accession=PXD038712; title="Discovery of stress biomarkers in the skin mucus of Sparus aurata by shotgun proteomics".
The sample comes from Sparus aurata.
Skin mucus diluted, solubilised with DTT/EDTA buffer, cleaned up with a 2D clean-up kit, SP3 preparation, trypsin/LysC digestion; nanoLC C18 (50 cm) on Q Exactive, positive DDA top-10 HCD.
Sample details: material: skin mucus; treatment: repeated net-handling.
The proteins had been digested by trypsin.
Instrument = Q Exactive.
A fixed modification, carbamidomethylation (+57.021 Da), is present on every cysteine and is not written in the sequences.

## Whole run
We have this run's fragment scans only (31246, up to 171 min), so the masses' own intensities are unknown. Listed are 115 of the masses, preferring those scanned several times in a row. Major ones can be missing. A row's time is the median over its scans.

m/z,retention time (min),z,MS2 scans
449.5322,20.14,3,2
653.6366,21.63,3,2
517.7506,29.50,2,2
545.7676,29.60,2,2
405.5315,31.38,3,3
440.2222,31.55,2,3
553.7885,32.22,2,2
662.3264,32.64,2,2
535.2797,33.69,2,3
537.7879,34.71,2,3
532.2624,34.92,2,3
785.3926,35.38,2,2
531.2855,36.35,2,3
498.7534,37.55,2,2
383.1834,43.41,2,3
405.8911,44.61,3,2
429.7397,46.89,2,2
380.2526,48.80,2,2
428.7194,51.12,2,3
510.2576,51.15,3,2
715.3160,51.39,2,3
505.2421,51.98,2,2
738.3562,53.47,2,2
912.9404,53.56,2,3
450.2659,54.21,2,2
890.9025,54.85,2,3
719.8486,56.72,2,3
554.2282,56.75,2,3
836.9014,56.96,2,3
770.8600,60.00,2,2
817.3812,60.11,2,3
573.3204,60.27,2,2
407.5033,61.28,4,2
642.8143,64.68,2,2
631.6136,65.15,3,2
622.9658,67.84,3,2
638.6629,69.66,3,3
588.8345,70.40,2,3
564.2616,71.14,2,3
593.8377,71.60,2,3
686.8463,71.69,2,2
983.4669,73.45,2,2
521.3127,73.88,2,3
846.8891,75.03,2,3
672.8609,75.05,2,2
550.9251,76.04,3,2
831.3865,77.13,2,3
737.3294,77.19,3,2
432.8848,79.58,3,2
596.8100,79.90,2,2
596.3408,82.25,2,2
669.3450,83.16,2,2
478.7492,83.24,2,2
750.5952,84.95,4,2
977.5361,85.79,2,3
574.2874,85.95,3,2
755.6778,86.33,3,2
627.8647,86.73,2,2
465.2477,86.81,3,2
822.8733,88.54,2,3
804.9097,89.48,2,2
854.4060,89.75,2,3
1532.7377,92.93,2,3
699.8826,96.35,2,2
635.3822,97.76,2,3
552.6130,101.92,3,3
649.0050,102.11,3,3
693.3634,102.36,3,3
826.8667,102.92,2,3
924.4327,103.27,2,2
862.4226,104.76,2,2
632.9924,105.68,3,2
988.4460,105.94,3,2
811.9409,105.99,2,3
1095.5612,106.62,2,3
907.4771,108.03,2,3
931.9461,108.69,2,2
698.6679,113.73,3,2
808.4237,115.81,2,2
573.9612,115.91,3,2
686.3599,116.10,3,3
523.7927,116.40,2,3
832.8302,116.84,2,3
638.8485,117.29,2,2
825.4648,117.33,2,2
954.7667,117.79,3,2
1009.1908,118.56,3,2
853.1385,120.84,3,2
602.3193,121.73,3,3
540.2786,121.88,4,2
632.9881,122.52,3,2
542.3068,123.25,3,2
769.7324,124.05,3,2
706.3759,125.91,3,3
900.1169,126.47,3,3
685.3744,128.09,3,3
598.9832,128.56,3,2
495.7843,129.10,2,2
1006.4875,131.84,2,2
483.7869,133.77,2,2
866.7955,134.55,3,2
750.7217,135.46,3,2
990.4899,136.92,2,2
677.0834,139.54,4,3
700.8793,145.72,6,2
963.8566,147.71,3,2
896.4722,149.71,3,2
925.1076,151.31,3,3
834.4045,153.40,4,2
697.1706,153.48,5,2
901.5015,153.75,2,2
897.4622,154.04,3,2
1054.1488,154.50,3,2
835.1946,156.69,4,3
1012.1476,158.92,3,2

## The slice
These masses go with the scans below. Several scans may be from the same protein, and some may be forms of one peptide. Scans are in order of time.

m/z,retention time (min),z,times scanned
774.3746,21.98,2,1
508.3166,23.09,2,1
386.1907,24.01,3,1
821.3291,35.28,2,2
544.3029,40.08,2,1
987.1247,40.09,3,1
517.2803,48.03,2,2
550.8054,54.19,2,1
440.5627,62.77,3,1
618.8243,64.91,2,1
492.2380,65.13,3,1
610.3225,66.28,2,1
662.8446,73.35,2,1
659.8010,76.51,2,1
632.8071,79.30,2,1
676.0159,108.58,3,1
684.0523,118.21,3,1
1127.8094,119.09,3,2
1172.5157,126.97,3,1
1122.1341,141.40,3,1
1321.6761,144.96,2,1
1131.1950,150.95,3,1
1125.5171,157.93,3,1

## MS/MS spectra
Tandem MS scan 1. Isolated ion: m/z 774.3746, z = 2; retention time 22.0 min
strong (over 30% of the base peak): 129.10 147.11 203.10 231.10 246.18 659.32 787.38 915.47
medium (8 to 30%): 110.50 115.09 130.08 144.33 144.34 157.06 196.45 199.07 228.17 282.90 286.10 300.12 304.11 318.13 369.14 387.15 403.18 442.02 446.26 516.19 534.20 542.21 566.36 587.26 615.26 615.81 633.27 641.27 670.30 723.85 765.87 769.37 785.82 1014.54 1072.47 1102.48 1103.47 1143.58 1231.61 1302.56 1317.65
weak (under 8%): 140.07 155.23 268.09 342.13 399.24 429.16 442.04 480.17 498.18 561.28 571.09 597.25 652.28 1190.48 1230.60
Candidate peptides:
1. TESSEVKPEDAEVK - 99%
What each peak is: 787.38 y(7)+, 129.10 y(1)-H2O+, 147.11 y(1)+, 231.10 b(2)+, 246.18 y(2)+, 915.47 y(8)+, 203.10 a(2)+, 659.32 y(12)++, 446.26 y(4)+, 516.19 b(5)-H2O+, 542.21 internal-PEDAE, 1317.65 y(12)+, 1014.54 y(9)+, 1302.56 b(12)+, 534.20 b(5)+, 130.08 y(1)-NH3+, 1102.48 b(10)+, 318.13 b(3)+, 286.10 internal-ESS-H2O, 615.26 b(6)-H2O+, 633.27 b(6)+, 228.17 y(2)-H2O+, 769.37 y(7)-H2O+, 387.15 b(4)-H2O+, 403.18 internal-SSEV, 1143.58 y(10)+, 300.12 b(3)-H2O+, 641.27 internal-PEDAEV, 587.26 b(11)++, 723.85 y(13)++, 304.11 internal-ESS, 615.81 y(11)++, 561.28 y(5)+, 342.13 internal-PED

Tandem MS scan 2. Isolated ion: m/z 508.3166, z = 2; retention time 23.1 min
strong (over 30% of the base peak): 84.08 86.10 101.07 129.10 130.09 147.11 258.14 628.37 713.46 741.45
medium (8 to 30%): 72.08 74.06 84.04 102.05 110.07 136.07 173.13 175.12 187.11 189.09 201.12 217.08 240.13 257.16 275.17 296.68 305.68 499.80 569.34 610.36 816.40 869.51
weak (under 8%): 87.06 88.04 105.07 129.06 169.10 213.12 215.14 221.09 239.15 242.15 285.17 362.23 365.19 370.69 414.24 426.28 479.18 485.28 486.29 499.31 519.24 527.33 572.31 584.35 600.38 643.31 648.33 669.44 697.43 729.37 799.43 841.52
Candidate peptides:
1. RAVVTTIQK - 99%
What each peak is: 86.10 L/I immonium, 129.10 y(1)-H2O+, 258.14 y(2)-NH3+, 147.11 y(1)+, 101.07 Q immonium, 741.45 b(7)+, 628.37 b(6)+, 713.46 a(7)+, 84.08 K-NH3 immonium, 130.09 y(1)-NH3+, 84.04 Q-NH3 immonium, 257.16 y(2)-H2O+, 499.80 parent-NH3++, 173.13 internal-VT-CO, 275.17 y(2)+, 869.51 b(8)+, 72.08 V immonium, 74.06 T immonium, 610.36 b(6)-H2O+, 305.68 b(6)-H2O++, 201.12 internal-VT, 242.15 internal-IQ, 527.33 b(5)+, 600.38 a(6)+, 841.52 a(8)+, 426.28 b(4)+, 362.23 b(7)-H2O++, 215.14 internal-TI, 499.31 parent-H2O++
Probable co-eluting peptide: SEGGLSAAPAR, 2+, precursor 508.26. Ions: 175.12 y(1)+, 217.08 b(2)+, 414.24 y(4)+, 485.28 y(5)+, 572.31 y(6)+, 799.43 y(9)+

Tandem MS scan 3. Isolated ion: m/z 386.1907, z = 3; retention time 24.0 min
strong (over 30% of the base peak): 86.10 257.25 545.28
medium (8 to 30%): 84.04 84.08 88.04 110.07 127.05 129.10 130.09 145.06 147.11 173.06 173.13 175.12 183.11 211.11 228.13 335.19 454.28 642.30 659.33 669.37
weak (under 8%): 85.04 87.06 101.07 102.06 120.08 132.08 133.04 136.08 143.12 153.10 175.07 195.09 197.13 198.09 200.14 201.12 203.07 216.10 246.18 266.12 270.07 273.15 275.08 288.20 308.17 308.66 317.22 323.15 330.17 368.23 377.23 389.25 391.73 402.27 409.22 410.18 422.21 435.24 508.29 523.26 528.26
Candidate peptides:
1. DGDSLSQHGIK - 99%
What each peak is: 86.10 L/I immonium, 88.04 a(1)+, 84.08 K-NH3 immonium, 129.10 y(1)-H2O+, 669.37 y(6)+, 147.11 y(1)+, 145.06 a(2)+, 173.06 b(2)+, 130.09 y(1)-NH3+, 110.07 H immonium, 335.19 y(6)++, 84.04 Q-NH3 immonium, 454.28 y(4)+, 101.07 Q immonium, 317.22 y(3)+, 435.24 y(8)++, 391.73 y(7)++, 410.18 internal-SQHG, 308.17 internal-HGI, 270.07 b(3)-H2O+, 323.15 internal-QHG

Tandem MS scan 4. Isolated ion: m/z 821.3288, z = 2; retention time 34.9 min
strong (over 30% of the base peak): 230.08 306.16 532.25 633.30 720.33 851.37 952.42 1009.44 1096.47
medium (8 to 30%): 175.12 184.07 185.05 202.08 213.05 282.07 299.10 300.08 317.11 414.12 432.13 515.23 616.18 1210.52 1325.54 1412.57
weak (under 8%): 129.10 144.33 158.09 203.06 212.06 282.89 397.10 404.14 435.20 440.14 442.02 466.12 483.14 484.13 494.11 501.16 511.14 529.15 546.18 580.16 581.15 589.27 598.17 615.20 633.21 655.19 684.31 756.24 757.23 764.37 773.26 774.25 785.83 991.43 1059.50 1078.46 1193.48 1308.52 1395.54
Candidate peptides:
1. NDSDNSGTMSTPEMR - 99%
What each peak is: 532.25 y(4)+, 1009.44 y(9)+, 720.33 y(6)+, 230.08 b(2)+, 851.37 y(7)+, 1096.47 y(10)+, 633.30 y(5)+, 306.16 y(2)+, 952.42 y(8)+, 175.12 y(1)+, 1210.52 y(11)+, 202.08 a(2)+, 1325.54 y(12)+, 317.11 b(3)+, 1412.57 y(13)+, 432.13 b(4)+, 300.08 b(3)-NH3+, 414.12 b(4)-H2O+, 299.10 b(3)-H2O+, 185.05 internal-DS-H2O, 515.23 y(4)-NH3+, 616.18 b(6)-NH3+, 213.05 b(2)-NH3+, 1078.46 y(10)-H2O+, 774.25 b(8)-NH3+, 991.43 y(9)-H2O+, 529.15 b(5)-NH3+, 203.06 internal-DS, 546.18 b(5)+, 633.21 b(6)+, 1395.54 y(13)-NH3+, 1193.48 y(11)-NH3+, 158.09 y(1)-NH3+, 404.14 a(4)+, 435.20 y(3)+, 1308.52 y(12)-NH3+, 212.06 b(2)-H2O+, 615.20 b(6)-H2O+, 773.26 b(8)-H2O+

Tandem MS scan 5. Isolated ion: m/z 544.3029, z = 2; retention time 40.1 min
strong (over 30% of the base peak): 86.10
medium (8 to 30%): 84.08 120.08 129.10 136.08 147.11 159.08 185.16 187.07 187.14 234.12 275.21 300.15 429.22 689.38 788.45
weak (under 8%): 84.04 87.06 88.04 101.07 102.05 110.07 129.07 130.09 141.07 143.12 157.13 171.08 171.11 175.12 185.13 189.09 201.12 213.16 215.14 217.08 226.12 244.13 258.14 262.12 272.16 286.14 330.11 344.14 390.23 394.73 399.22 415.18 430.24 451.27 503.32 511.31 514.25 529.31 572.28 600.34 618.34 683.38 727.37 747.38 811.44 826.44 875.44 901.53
Candidate peptides:
1. DAIVADLDKK - 99%
What each peak is: 86.10 L/I immonium, 788.45 y(7)+, 129.10 y(1)-H2O+, 689.38 y(6)+, 187.07 b(2)+, 300.15 b(3)+, 275.21 y(2)+, 159.08 a(2)+, 84.08 K-NH3 immonium, 147.11 y(1)+, 185.16 internal-IV-CO, 503.32 y(4)+, 244.13 internal-DK, 130.09 y(1)-NH3+, 272.16 a(3)+, 618.34 y(5)+, 213.16 internal-IV, 286.14 internal-VAD, 390.23 y(3)+, 901.53 y(8)+, 88.04 a(1)+, 399.22 b(4)+, 451.27 y(8)++, 415.18 internal-ADLD, 143.12 internal-VA-CO, 394.73 y(7)++, 185.13 internal-AI, 157.13 internal-AI-CO, 171.11 internal-VA, 344.14 internal-DLD

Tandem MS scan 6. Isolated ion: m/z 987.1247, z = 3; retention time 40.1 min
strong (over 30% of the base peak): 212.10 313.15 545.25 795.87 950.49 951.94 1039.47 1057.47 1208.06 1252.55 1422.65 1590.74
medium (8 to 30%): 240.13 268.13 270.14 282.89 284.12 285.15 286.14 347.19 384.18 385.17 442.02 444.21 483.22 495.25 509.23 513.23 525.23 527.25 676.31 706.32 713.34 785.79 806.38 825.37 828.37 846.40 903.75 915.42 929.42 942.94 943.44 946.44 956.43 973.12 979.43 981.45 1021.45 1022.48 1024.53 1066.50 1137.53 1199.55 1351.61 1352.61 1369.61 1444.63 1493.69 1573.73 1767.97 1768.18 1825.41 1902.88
Candidate peptides:
1. TPSTGTPADTQPNTPAAVDDSTKTEEAEK - 95%
2. PTSTGTPADTQPNTPAAVDDSTKTEEAEK - 5%
The order of two neighbouring residues is in doubt.
What each peak is (first sequence): 1590.74 y(15)+, 795.87 y(15)++, 951.94 y(18)++, 1252.55 y(11)+, 1057.47 b(11)+, 1208.06 y(23)++, 212.10 internal-PN, 313.15 internal-PNT, 545.25 b(6)+, 1422.65 y(13)+, 1039.47 b(11)-H2O+, 1352.61 y(12)+ isotope, 513.23 internal-PADTQ, 240.13 internal-PAA, 527.25 b(6)-H2O+, 1351.61 y(12)+, 1137.53 y(10)+, 828.37 b(9)+, 943.44 y(18)-NH3++, 284.12 internal-PAD, 444.21 b(5)+, 1199.55 y(23)-NH3++, 1902.88 y(18)+, 1493.69 y(14)+, 1022.48 y(9)+, 706.32 y(6)+, 713.34 b(8)+, 268.13 b(3)-H2O+, 846.40 y(16)++, 676.31 y(12)++, 942.94 y(18)-H2O++, 929.42 b(10)+, 347.19 y(3)+, 385.17 internal-TPAD, 981.45 parent-NH3+++, 286.14 b(3)+, 1066.50 y(20)++, 1369.61 b(14)+, 384.18 internal-NTPA, 1573.73 y(15)-NH3+, 270.14 internal-TPA

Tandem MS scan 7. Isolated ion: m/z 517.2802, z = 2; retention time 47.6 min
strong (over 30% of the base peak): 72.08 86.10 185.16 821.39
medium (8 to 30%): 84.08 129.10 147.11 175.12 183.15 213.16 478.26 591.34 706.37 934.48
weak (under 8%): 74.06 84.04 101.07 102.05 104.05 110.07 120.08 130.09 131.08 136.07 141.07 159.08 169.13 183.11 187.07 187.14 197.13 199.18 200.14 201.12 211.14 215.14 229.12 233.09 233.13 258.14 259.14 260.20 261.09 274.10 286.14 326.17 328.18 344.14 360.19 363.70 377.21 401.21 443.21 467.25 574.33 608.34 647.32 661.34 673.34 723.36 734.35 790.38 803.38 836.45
Candidate peptides:
1. VLDDLTTTR - 99%
What each peak is: 86.10 L/I immonium, 72.08 V immonium, 185.16 a(2)+, 821.39 y(7)+, 213.16 b(2)+, 591.34 y(5)+, 706.37 y(6)+, 478.26 y(4)+, 934.48 y(8)+, 175.12 y(1)+, 344.14 internal-LDD, 201.12 internal-LD-CO, 229.12 internal-LD, 197.13 internal-LT-H2O, 377.21 y(3)+, 215.14 internal-LT, 328.18 b(3)+, 443.21 b(4)+, 187.14 internal-LT-CO, 74.06 T immonium, 259.14 y(2)-NH3+, 360.19 y(3)-NH3+, 803.38 y(7)-H2O+

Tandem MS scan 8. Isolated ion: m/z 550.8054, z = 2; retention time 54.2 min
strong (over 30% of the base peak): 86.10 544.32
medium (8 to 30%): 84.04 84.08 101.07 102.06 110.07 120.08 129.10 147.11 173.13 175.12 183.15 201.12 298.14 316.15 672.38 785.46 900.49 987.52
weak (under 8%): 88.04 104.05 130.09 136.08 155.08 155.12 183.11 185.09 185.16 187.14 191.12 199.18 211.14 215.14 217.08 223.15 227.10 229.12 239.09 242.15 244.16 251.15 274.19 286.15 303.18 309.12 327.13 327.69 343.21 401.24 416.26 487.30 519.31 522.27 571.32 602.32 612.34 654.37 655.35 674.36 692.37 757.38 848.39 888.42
Candidate peptides:
1. LSDLQGALQR - 99%
What each peak is: 86.10 L/I immonium, 544.32 y(5)+, 316.15 b(3)+, 672.38 y(6)+, 201.12 b(2)+, 175.12 y(1)+, 173.13 a(2)+, 298.14 b(3)-H2O+, 900.49 y(8)+, 101.07 Q immonium, 785.46 y(7)+, 987.52 y(9)+, 84.04 Q-NH3 immonium, 229.12 internal-DL, 655.35 y(6)-NH3+, 416.26 y(3)+, 303.18 y(2)+, 242.15 internal-LQ, 487.30 y(4)+, 183.11 b(2)-H2O+, 286.15 y(2)-NH3+, 88.04 D immonium

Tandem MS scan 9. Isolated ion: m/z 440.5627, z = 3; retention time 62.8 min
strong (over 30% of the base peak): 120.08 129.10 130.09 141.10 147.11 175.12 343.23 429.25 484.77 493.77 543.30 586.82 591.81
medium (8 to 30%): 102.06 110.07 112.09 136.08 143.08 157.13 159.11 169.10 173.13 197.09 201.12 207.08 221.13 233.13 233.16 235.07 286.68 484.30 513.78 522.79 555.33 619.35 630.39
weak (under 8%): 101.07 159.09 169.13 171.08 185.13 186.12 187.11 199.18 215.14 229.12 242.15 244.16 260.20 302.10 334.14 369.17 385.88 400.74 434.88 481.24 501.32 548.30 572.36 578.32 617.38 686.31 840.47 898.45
Candidate peptides:
1. M(ox)SVEGDIAGLRR - 99%
What each peak is: 493.77 y(9)++, 343.23 y(6)++, 429.25 y(8)++, 543.30 y(10)++, 586.82 y(11)++, 175.12 y(1)+, 484.77 y(9)-H2O++, 102.06 E immonium, 169.10 internal-SV-H2O, 555.33 y(5)-NH3+, 159.11 internal-SV-CO, 201.12 internal-VE-CO, 484.30 y(4)-NH3+, 207.08 a(2)+, 235.07 b(2)+, 112.09 R-NH3 immonium, 157.13 internal-IA-CO, 286.68 y(5)++, 187.11 internal-SV, 185.13 internal-IA, 334.14 b(3)+, 572.36 y(5)+, 400.74 y(7)++, 229.12 internal-VE, 171.08 b(2)-CH4SO+, 242.15 internal-IAG, 302.10 internal-EGD, 501.32 y(4)+, 434.88 parent-NH3+++, 840.47 y(8)-NH3+

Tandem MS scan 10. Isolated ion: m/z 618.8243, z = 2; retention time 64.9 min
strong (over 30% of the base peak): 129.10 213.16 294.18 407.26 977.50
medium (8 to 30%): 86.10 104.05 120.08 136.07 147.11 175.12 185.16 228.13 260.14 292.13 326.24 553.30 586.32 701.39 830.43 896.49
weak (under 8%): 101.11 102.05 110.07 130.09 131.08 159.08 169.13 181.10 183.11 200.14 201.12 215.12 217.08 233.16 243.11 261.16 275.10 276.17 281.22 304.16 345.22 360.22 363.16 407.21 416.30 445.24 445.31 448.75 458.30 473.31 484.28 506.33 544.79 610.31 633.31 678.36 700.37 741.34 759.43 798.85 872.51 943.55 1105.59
Candidate peptides:
1. MKFENELAVR - 99%
What each peak is: 977.50 y(8)+, 294.18 y(5)++, 86.10 L/I immonium, 830.43 y(7)+, 553.30 y(9)++, 260.14 b(2)+, 175.12 y(1)+, 701.39 y(6)+, 104.05 M immonium, 120.08 F immonium, 407.21 b(3)+, 458.30 y(4)+, 345.22 y(3)+, 1105.59 y(9)+, 243.11 b(2)-NH3+, 544.79 y(9)-NH3++, 102.05 E immonium, 610.31 parent-NH3++, 101.11 K immonium

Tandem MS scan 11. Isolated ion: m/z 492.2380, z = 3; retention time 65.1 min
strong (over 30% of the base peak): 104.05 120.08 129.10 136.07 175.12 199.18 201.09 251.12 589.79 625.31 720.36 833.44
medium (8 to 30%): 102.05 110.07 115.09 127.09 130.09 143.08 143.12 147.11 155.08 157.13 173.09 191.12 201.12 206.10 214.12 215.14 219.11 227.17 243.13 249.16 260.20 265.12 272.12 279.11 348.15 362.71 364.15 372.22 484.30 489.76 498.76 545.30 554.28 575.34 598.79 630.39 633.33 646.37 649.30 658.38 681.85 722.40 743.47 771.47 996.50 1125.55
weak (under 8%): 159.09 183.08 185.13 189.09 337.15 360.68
Candidate peptides:
1. MFAEYLSSENKR - 99%
What each peak is: 120.08 F immonium, 720.36 y(6)+, 136.07 Y immonium, 251.12 a(2)+, 104.05 M immonium, 175.12 y(1)+, 833.44 y(7)+, 201.09 internal-AE, 589.79 y(10)-H2O++, 554.28 y(9)-H2O++, 633.33 y(5)+, 219.11 internal-FA, 173.09 internal-AE-CO, 102.05 E immonium, 996.50 y(8)+, 201.12 internal-LS, 364.15 internal-AEY, 191.12 internal-FA-CO, 498.76 y(8)++, 348.15 internal-FAE, 598.79 y(10)++, 279.11 b(2)+, 1125.55 y(9)+, 360.68 y(6)++, 183.08 internal-AE-H2O

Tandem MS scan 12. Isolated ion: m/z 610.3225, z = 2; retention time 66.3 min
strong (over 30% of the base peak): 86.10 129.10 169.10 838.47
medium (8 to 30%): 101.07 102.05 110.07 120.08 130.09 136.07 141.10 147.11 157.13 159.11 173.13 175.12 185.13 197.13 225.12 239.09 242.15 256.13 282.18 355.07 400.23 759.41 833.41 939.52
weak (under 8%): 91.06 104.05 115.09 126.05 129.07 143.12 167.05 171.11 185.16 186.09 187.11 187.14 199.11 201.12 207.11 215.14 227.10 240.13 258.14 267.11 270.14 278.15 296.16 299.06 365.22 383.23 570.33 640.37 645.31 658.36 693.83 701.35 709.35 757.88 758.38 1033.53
Candidate peptides:
1. VSSINEALQMK - 99%
What each peak is: 86.10 L/I immonium, 169.10 b(2)-H2O+, 129.10 y(1)-H2O+, 147.11 y(1)+, 130.09 y(1)-NH3+, 833.41 y(7)+, 256.13 b(3)-H2O+, 101.07 Q immonium, 102.05 E immonium, 159.11 a(2)+, 104.05 M immonium, 187.11 b(2)+, 1033.53 y(9)+, 278.15 y(2)+

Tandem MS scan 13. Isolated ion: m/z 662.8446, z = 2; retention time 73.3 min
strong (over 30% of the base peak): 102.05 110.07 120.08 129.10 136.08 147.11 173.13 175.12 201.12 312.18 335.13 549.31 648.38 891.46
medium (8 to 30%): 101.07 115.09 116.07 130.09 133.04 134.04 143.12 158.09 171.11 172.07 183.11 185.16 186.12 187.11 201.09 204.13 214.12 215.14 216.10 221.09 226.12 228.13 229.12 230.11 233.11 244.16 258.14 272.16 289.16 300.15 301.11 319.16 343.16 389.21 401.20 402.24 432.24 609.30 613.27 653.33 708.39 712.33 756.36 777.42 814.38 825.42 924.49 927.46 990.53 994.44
Candidate peptides:
1. SLAEVLVEGDHR - 99%
What each peak is: 201.12 b(2)+, 175.12 y(1)+, 173.13 a(2)+, 110.07 H immonium, 312.18 y(2)+, 102.05 E immonium, 712.33 y(6)+, 825.42 y(7)+, 924.49 y(8)+, 401.20 b(4)+, 272.16 b(3)+, 244.16 a(3)+, 183.11 b(2)-H2O+, 300.15 internal-AEV, 158.09 y(1)-NH3+, 613.27 y(5)+

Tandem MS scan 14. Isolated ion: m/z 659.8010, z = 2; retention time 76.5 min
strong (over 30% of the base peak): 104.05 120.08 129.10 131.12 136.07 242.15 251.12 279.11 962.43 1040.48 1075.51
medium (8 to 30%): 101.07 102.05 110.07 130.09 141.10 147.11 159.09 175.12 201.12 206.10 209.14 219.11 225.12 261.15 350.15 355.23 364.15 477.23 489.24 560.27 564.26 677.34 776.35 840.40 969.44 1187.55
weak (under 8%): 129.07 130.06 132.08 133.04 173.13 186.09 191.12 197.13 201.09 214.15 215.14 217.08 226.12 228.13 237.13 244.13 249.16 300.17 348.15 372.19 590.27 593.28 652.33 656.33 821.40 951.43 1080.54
Compared with scan 11, the neutral mass is about 156.10 Da lighter. The peaks in common include scan 11's b(2)+. Moved by the same mass: scan 11's y(5)+ to 477.23 (y(4)+ here), y(6)+ to 564.26 (y(5)+ here), y(7)+ to 677.34 (y(6)+ here), y(8)+ to 840.40 (y(7)+ here), y(9)+ to 969.44 (y(8)+ here).
Candidate peptides:
1. MFAEYLSSENK - 99%
What each peak is: 251.12 a(2)+, 104.05 M immonium, 279.11 b(2)+, 120.08 F immonium, 1040.48 y(9)+, 129.10 y(1)-H2O+, 136.07 Y immonium, 564.26 y(5)+, 840.40 y(7)+, 677.34 y(6)+, 261.15 y(2)+, 350.15 b(3)+, 147.11 y(1)+, 969.44 y(8)+, 102.05 E immonium, 477.23 y(4)+, 130.09 y(1)-NH3+, 219.11 internal-FA, 1187.55 y(10)+, 364.15 internal-AEY, 201.12 internal-LS, 201.09 internal-AE, 348.15 internal-FAE, 173.13 internal-LS-CO, 191.12 internal-FA-CO, 217.08 internal-SE, 244.13 y(2)-NH3+, 372.19 y(3)-H2O+, 951.43 y(8)-H2O+

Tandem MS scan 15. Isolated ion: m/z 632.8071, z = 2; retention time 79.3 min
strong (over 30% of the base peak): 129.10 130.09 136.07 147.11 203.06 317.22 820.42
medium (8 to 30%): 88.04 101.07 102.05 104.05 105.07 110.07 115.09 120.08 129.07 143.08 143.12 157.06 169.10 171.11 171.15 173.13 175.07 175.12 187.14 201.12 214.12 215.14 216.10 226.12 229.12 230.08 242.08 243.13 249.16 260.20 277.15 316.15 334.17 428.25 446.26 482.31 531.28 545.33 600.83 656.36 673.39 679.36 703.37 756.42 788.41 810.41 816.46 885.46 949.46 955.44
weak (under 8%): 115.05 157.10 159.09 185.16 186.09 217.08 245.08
Candidate peptides:
1. SDLEM(ox)QVEGLK - 99%
What each peak is: 147.11 y(1)+, 129.10 y(1)-H2O+, 820.42 y(7)+, 130.09 y(1)-NH3+, 317.22 y(3)+, 203.06 b(2)+, 756.42 y(7)-CH4SO+, 446.26 y(4)+, 949.46 y(8)+, 885.46 y(8)-CH4SO+, 101.07 Q immonium, 316.15 b(3)+, 673.39 y(6)+, 102.05 E immonium, 545.33 y(5)+, 175.07 a(2)+, 104.05 M immonium, 260.20 y(2)+, 656.36 y(6)-NH3+, 88.04 D immonium, 428.25 y(4)-H2O+

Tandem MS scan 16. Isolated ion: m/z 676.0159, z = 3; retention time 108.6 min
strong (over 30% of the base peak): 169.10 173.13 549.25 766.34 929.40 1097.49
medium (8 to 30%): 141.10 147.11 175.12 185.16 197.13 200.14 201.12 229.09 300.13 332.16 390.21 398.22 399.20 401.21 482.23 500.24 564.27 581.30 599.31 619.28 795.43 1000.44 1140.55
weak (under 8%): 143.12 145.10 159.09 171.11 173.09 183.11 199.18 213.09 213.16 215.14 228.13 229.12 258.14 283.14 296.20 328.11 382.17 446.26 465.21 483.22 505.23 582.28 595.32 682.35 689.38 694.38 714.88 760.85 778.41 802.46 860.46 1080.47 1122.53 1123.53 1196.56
Candidate peptides: no reliable match

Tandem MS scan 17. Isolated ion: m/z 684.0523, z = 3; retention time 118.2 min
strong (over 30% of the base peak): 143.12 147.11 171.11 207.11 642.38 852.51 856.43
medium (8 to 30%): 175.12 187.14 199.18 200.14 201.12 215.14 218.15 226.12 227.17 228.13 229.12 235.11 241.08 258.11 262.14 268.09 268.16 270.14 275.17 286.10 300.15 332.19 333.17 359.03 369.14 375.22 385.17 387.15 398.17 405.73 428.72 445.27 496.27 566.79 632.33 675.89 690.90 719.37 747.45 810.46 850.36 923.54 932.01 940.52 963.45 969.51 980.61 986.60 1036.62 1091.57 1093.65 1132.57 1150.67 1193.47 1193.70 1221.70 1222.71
Candidate peptides:
1. GIEEQLGTEIKPIPGIIDK - 99%
What each peak is: 143.12 a(2)+, 147.11 y(1)+, 642.38 y(6)+, 852.51 y(8)+, 171.11 b(2)+, 369.14 internal-EEQ-H2O, 690.90 y(13)++, 262.14 y(2)+, 940.52 y(17)++, 375.22 y(3)+, 747.45 y(14)++, 980.61 y(9)+, 932.01 y(17)-NH3++, 268.16 internal-IPG, 387.15 internal-EEQ, 496.27 internal-PGIID, 300.15 b(3)+

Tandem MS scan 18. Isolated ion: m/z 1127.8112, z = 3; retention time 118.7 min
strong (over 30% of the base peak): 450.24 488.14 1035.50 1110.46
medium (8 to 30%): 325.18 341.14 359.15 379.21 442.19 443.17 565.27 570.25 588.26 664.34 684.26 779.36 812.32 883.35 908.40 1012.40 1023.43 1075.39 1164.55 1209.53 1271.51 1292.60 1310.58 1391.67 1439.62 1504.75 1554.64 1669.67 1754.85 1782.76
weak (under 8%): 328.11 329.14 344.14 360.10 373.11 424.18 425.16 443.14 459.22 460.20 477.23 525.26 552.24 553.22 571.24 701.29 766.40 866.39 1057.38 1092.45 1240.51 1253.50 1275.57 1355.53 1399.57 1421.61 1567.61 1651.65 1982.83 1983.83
Candidate peptides:
1. QTETQPCDDPVQAELDDETVSDEDVDAGFR - 99%
What each peak is: 1110.46 y(10)+, 450.24 y(4)+, 488.14 internal-PCDD, 1209.53 y(11)+, 588.26 b(5)+, 1023.43 y(9)+, 570.25 b(5)-H2O+, 1310.58 y(12)+, 565.27 y(5)+, 908.40 y(8)+, 664.34 y(6)+, 1669.67 y(15)+, 379.21 y(3)+, 684.26 internal-PCDDPV, 779.36 y(7)+, 442.19 b(4)-H2O+, 1075.39 b(9)+, 1554.64 y(14)+, 1271.51 b(11)+, 325.18 internal-PVQ, 359.15 b(3)+, 443.17 b(4)-NH3+, 1439.62 y(13)+, 341.14 b(3)-H2O+, 1782.76 y(16)+, 460.20 b(4)+, 329.14 internal-QAE, 1399.57 b(12)+, 1983.83 y(18)+ isotope, 1092.45 y(10)-H2O+, 1057.38 b(9)-H2O+, 525.26 internal-PVQAE, 373.11 internal-PCD, 360.10 internal-DDE, 1982.83 y(18)+, 1421.61 y(13)-H2O+, 1253.50 b(11)-H2O+, 344.14 internal-LDD, 328.11 internal-DDP, 1651.65 y(15)-H2O+

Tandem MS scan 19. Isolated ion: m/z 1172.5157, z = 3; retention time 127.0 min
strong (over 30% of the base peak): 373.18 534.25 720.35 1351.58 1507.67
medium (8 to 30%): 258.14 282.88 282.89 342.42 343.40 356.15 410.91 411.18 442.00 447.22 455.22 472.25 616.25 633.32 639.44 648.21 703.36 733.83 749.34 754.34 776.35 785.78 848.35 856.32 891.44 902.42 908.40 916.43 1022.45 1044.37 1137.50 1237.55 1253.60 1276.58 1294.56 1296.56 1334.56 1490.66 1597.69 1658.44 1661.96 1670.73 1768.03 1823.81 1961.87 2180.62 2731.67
Candidate peptides:
1. NTRVSYASDGLDGM(ox)AGSFYGVGGTNNGMSVSGNEK - 90%
What each peak is: 1351.58 y(14)+, 534.25 y(5)+, 720.35 y(7)+, 1507.67 y(16)+, 447.22 y(4)+, 1022.45 y(10)+, 1294.56 y(13)+, 908.40 y(9)+, 1237.55 y(12)+, 1334.56 y(14)-NH3+, 633.32 y(6)+, 1490.66 y(16)-NH3+, 1670.73 y(17)+, 1276.58 y(13)-H2O+, 258.14 y(2)-H2O+, 1961.87 y(20)+, 754.34 y(16)++, 703.36 b(6)-H2O+

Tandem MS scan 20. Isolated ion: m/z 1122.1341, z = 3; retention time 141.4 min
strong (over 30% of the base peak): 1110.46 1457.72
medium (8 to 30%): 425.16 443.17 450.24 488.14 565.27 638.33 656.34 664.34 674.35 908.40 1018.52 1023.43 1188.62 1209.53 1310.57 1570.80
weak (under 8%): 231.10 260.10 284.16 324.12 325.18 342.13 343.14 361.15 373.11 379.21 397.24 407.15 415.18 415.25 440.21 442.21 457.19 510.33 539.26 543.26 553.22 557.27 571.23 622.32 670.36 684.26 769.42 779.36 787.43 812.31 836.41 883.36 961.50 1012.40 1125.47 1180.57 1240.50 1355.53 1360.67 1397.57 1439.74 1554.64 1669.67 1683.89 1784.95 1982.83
Against scan 18, this peptide measures about 17.03 Da lighter. Shared peaks include that scan's y(8)+, y(9)+, y(10)+, y(11)+, y(12)+, y(14)+, y(15)+ and y(18)+. Shifted by that mass: scan 18's b(3)+ to 342.13, b(4)+ to 443.17, b(5)+ to 571.23.
Candidate peptides:
1. (pyro)-QTETQPCDDPVQAELDDETVSDEDVDAGFR - 99%
What each peak is: 1110.46 y(10)+, 488.14 internal-PCDD, 425.16 b(4)-H2O+, 450.24 y(4)+, 443.17 b(4)+, 1023.43 y(9)+, 565.27 y(5)+, 1209.53 y(11)+, 1310.57 y(12)+, 664.34 y(6)+, 908.40 y(8)+, 553.22 b(5)-H2O+, 684.26 internal-PCDDPV, 1554.64 y(14)+, 342.13 b(3)+, 379.21 y(3)+, 779.36 y(7)+, 1669.67 y(15)+, 373.11 internal-PCD, 1397.57 y(25)++, 324.12 b(3)-H2O+, 325.18 internal-PVQ, 571.23 b(5)+, 415.18 a(4)+, 440.21 internal-DPVQ, 1982.83 y(18)+
Probable co-eluting peptide: MQTVTLIPGDGIGPEISSAVMK, 2+, precursor 1122.59. Ions: 260.10 b(2)+, 361.15 b(3)+, 622.32 y(6)+, 674.35 b(6)+, 787.43 b(7)+, 961.50 y(9)+, 1018.52 y(10)+, 1188.62 y(12)+, 1360.67 y(14)+, 1457.72 y(15)+, 1570.80 y(16)+, 1683.89 y(17)+

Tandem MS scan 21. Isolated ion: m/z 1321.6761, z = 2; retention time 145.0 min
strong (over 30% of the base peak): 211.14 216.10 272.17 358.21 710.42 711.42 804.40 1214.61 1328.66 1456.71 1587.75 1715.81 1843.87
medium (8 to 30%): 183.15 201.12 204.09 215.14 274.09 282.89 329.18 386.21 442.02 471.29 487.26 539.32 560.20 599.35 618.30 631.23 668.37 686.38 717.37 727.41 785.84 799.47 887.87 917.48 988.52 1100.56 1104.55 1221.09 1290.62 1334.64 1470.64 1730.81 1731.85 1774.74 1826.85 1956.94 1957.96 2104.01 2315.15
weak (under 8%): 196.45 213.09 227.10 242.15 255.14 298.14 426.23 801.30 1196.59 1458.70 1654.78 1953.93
Candidate peptides:
1. SQLPIFLQQMQNPEALSVMTNPR - 99%
What each peak is: 1214.61 y(11)+, 216.10 b(2)+, 804.40 y(7)+, 1843.87 y(16)+, 1587.75 y(14)+, 1328.66 y(12)+, 1456.71 y(13)+, 272.17 y(2)+, 358.21 internal-PIF, 1715.81 y(15)+, 211.14 internal-LP, 618.30 y(5)+, 183.15 internal-LP-CO, 988.52 y(9)+, 686.38 b(6)+, 1956.94 y(17)+, 386.21 y(3)+, 599.35 internal-PIFLQ, 1826.85 y(16)-NH3+, 471.29 internal-LPIF, 917.48 y(8)+, 2104.01 y(18)+, 329.18 b(3)+, 727.41 internal-PIFLQQ, 487.26 y(4)+, 717.37 y(6)+, 799.47 b(7)+, 539.32 b(5)+, 668.37 b(6)-H2O+, 201.12 internal-LS, 426.23 b(4)+, 255.14 y(2)-NH3+, 242.15 internal-QL, 298.14 internal-PEA, 227.10 internal-PE

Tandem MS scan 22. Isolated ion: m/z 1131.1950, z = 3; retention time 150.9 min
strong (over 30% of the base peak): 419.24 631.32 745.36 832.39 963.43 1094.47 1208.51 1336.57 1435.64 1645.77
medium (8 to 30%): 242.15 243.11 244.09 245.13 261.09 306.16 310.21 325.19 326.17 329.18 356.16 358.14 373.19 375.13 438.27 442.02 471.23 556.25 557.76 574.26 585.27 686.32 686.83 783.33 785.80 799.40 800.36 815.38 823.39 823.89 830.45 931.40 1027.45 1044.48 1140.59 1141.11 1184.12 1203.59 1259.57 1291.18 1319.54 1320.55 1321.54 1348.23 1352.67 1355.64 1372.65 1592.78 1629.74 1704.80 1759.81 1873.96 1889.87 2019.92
Candidate peptides:
1. QLMSNPEMLSQIMENPLVQNMMSNPDLMR - 99%
What each peak is: 1336.57 y(11)+, 631.32 y(5)+, 963.43 y(8)+, 1208.51 y(10)+, 832.39 y(7)+, 1645.77 y(14)+, 419.24 y(3)+, 1094.47 y(9)+, 1435.64 y(12)+, 745.36 y(6)+, 1259.57 b(11)+, 1320.55 y(11)-NH3+ isotope, 1319.54 y(11)-NH3+, 1355.64 b(12)-NH3+, 783.33 b(7)-NH3+, 242.15 b(2)+, 686.32 internal-PEMLSQ, 1044.48 b(9)+, 800.36 b(7)+, 574.26 b(5)+, 356.16 b(3)-NH3+, 306.16 y(2)+, 375.13 internal-MEN, 329.18 internal-LSQ, 931.40 b(8)+, 261.09 internal-EM, 243.11 internal-QN, 325.19 internal-NPL, 1759.81 y(15)+, 310.21 internal-PLV, 1372.65 b(12)+, 373.19 b(3)+, 438.27 internal-PLVQ, 471.23 internal-PEML, 326.17 internal-PDL, 823.39 y(14)++, 556.25 b(5)-H2O+, 245.13 internal-LM, 358.14 internal-PEM, 1027.45 b(9)-NH3+, 244.09 internal-EN

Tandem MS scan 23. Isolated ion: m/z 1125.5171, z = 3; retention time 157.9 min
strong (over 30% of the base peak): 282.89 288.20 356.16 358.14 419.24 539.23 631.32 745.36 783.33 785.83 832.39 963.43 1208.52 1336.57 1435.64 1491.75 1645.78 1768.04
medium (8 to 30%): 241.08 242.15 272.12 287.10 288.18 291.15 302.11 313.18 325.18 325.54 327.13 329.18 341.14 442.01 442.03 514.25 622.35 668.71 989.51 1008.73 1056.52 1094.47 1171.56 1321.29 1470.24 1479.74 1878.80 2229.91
Against scan 22, the neutral mass is about 17.03 Da lighter. Shared peaks include scan 22's y(6)+, y(7)+, y(8)+, y(9)+, y(10)+, y(11)+, y(12)+ and y(14)+. Shifted by that mass: scan 22's b(3)+ to 356.16, b(7)+ to 783.33.
Candidate peptides:
1. (pyro)-QLMSNPEMLSQIMENPLVQNMMSNPDLMR - 90%
What each peak is: 356.16 b(3)+, 1336.57 y(11)+, 631.32 y(5)+, 963.43 y(8)+, 832.39 y(7)+, 1645.78 y(14)+, 419.24 y(3)+, 745.36 y(6)+, 1208.52 y(10)+, 783.33 b(7)+, 358.14 internal-PEM, 539.23 b(5)-H2O+, 1435.64 y(12)+, 1094.47 y(9)+, 242.15 internal-QI, 341.14 internal-NPE, 325.18 internal-NPL, 327.13 internal-NPD, 329.18 internal-LSQ

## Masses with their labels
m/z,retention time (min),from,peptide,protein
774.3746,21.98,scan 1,TESSEVKPEDAEVK,CHD4
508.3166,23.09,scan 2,RAVVTTIQK,Keratin 97 (A0A671TRP5) (or a close relative)
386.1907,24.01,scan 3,DGDSLSQHGIK,UBQLN4
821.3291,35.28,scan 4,NDSDNSGTMSTPEMR,calpain-2 (U5YQL7)
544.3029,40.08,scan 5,DAIVADLDKK,COPE
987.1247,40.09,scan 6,TPSTGTPADTQPNTPAAVDDSTKTEEAEK,CHD4
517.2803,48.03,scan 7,VLDDLTTTR,Keratin 97 (A0A671TRP5) (or a close relative)
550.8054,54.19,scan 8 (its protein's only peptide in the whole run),LSDLQGALQR,NCKIPSD (rests on one peptide)
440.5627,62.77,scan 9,M(ox)SVEGDIAGLRR,Keratin 97 (A0A671TRP5) (or a close relative)
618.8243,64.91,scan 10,MKFENELAVR,Keratin 97 (A0A671TRP5) (or a close relative)
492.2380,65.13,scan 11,MFAEYLSSENKR,COPE
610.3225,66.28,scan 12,VSSINEALQMK,CUL7
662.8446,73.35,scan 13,SLAEVLVEGDHR,Uncharacterized oxidoreductase YjmC-like (A0A671UD72)
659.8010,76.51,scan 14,MFAEYLSSENK,COPE
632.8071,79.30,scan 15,SDLEM(ox)QVEGLK,Keratin 97 (A0A671TRP5) (or a close relative)
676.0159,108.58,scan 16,no label,-
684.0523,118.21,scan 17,GIEEQLGTEIKPIPGIIDK,a variant or close relative of RNA helicase (A0A671Z2Y9)
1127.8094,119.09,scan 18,QTETQPCDDPVQAELDDETVSDEDVDAGFR,calpain-2 (U5YQL7)
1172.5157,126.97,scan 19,NTRVSYASDGLDGM(ox)AGSFYGVGGTNNGMSVSGNEK,Keratin 97 (A0A671TRP5) (or a close relative)
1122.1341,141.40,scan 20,(pyro)-QTETQPCDDPVQAELDDETVSDEDVDAGFR,calpain-2 (U5YQL7)
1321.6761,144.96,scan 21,SQLPIFLQQMQNPEALSVMTNPR,UBQLN4
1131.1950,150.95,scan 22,QLMSNPEMLSQIMENPLVQNMMSNPDLMR,UBQLN4
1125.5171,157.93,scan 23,(pyro)-QLMSNPEMLSQIMENPLVQNMMSNPDLMR,UBQLN4

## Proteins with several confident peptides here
- Scans 1 and 6: 2 peptides of Chromodomain helicase DNA binding protein 4a (CHD4, A0A671W9K3). These scans cover residues 1543-1571 and 1668-1681 of its 1804 residues.
- Scans 2, 7, 9, 10, 15 and 19: 6 peptides of Keratin 97 (LOC115578798, A0A671TRP5). These scans cover residues 35-69, 154-195 and 379-387 of its 430 residues.
- Scans 3, 21, 22 and 23: 3 peptides of Ubiquilin-4 (UBQLN4, A0A671V679). These scans cover residues 92-102, 194-222 and 447-469 of its 642 residues.
- Scans 4, 18 and 20: 2 peptides of calpain-2 (U5YQL7). These scans cover residues 503-532 and 611-625 of its 697 residues.
- Scans 5, 11 and 14: 3 peptides of Coatomer subunit epsilon (COPE, A0A671YRG1). These scans cover residues 78-99 of its 302 residues.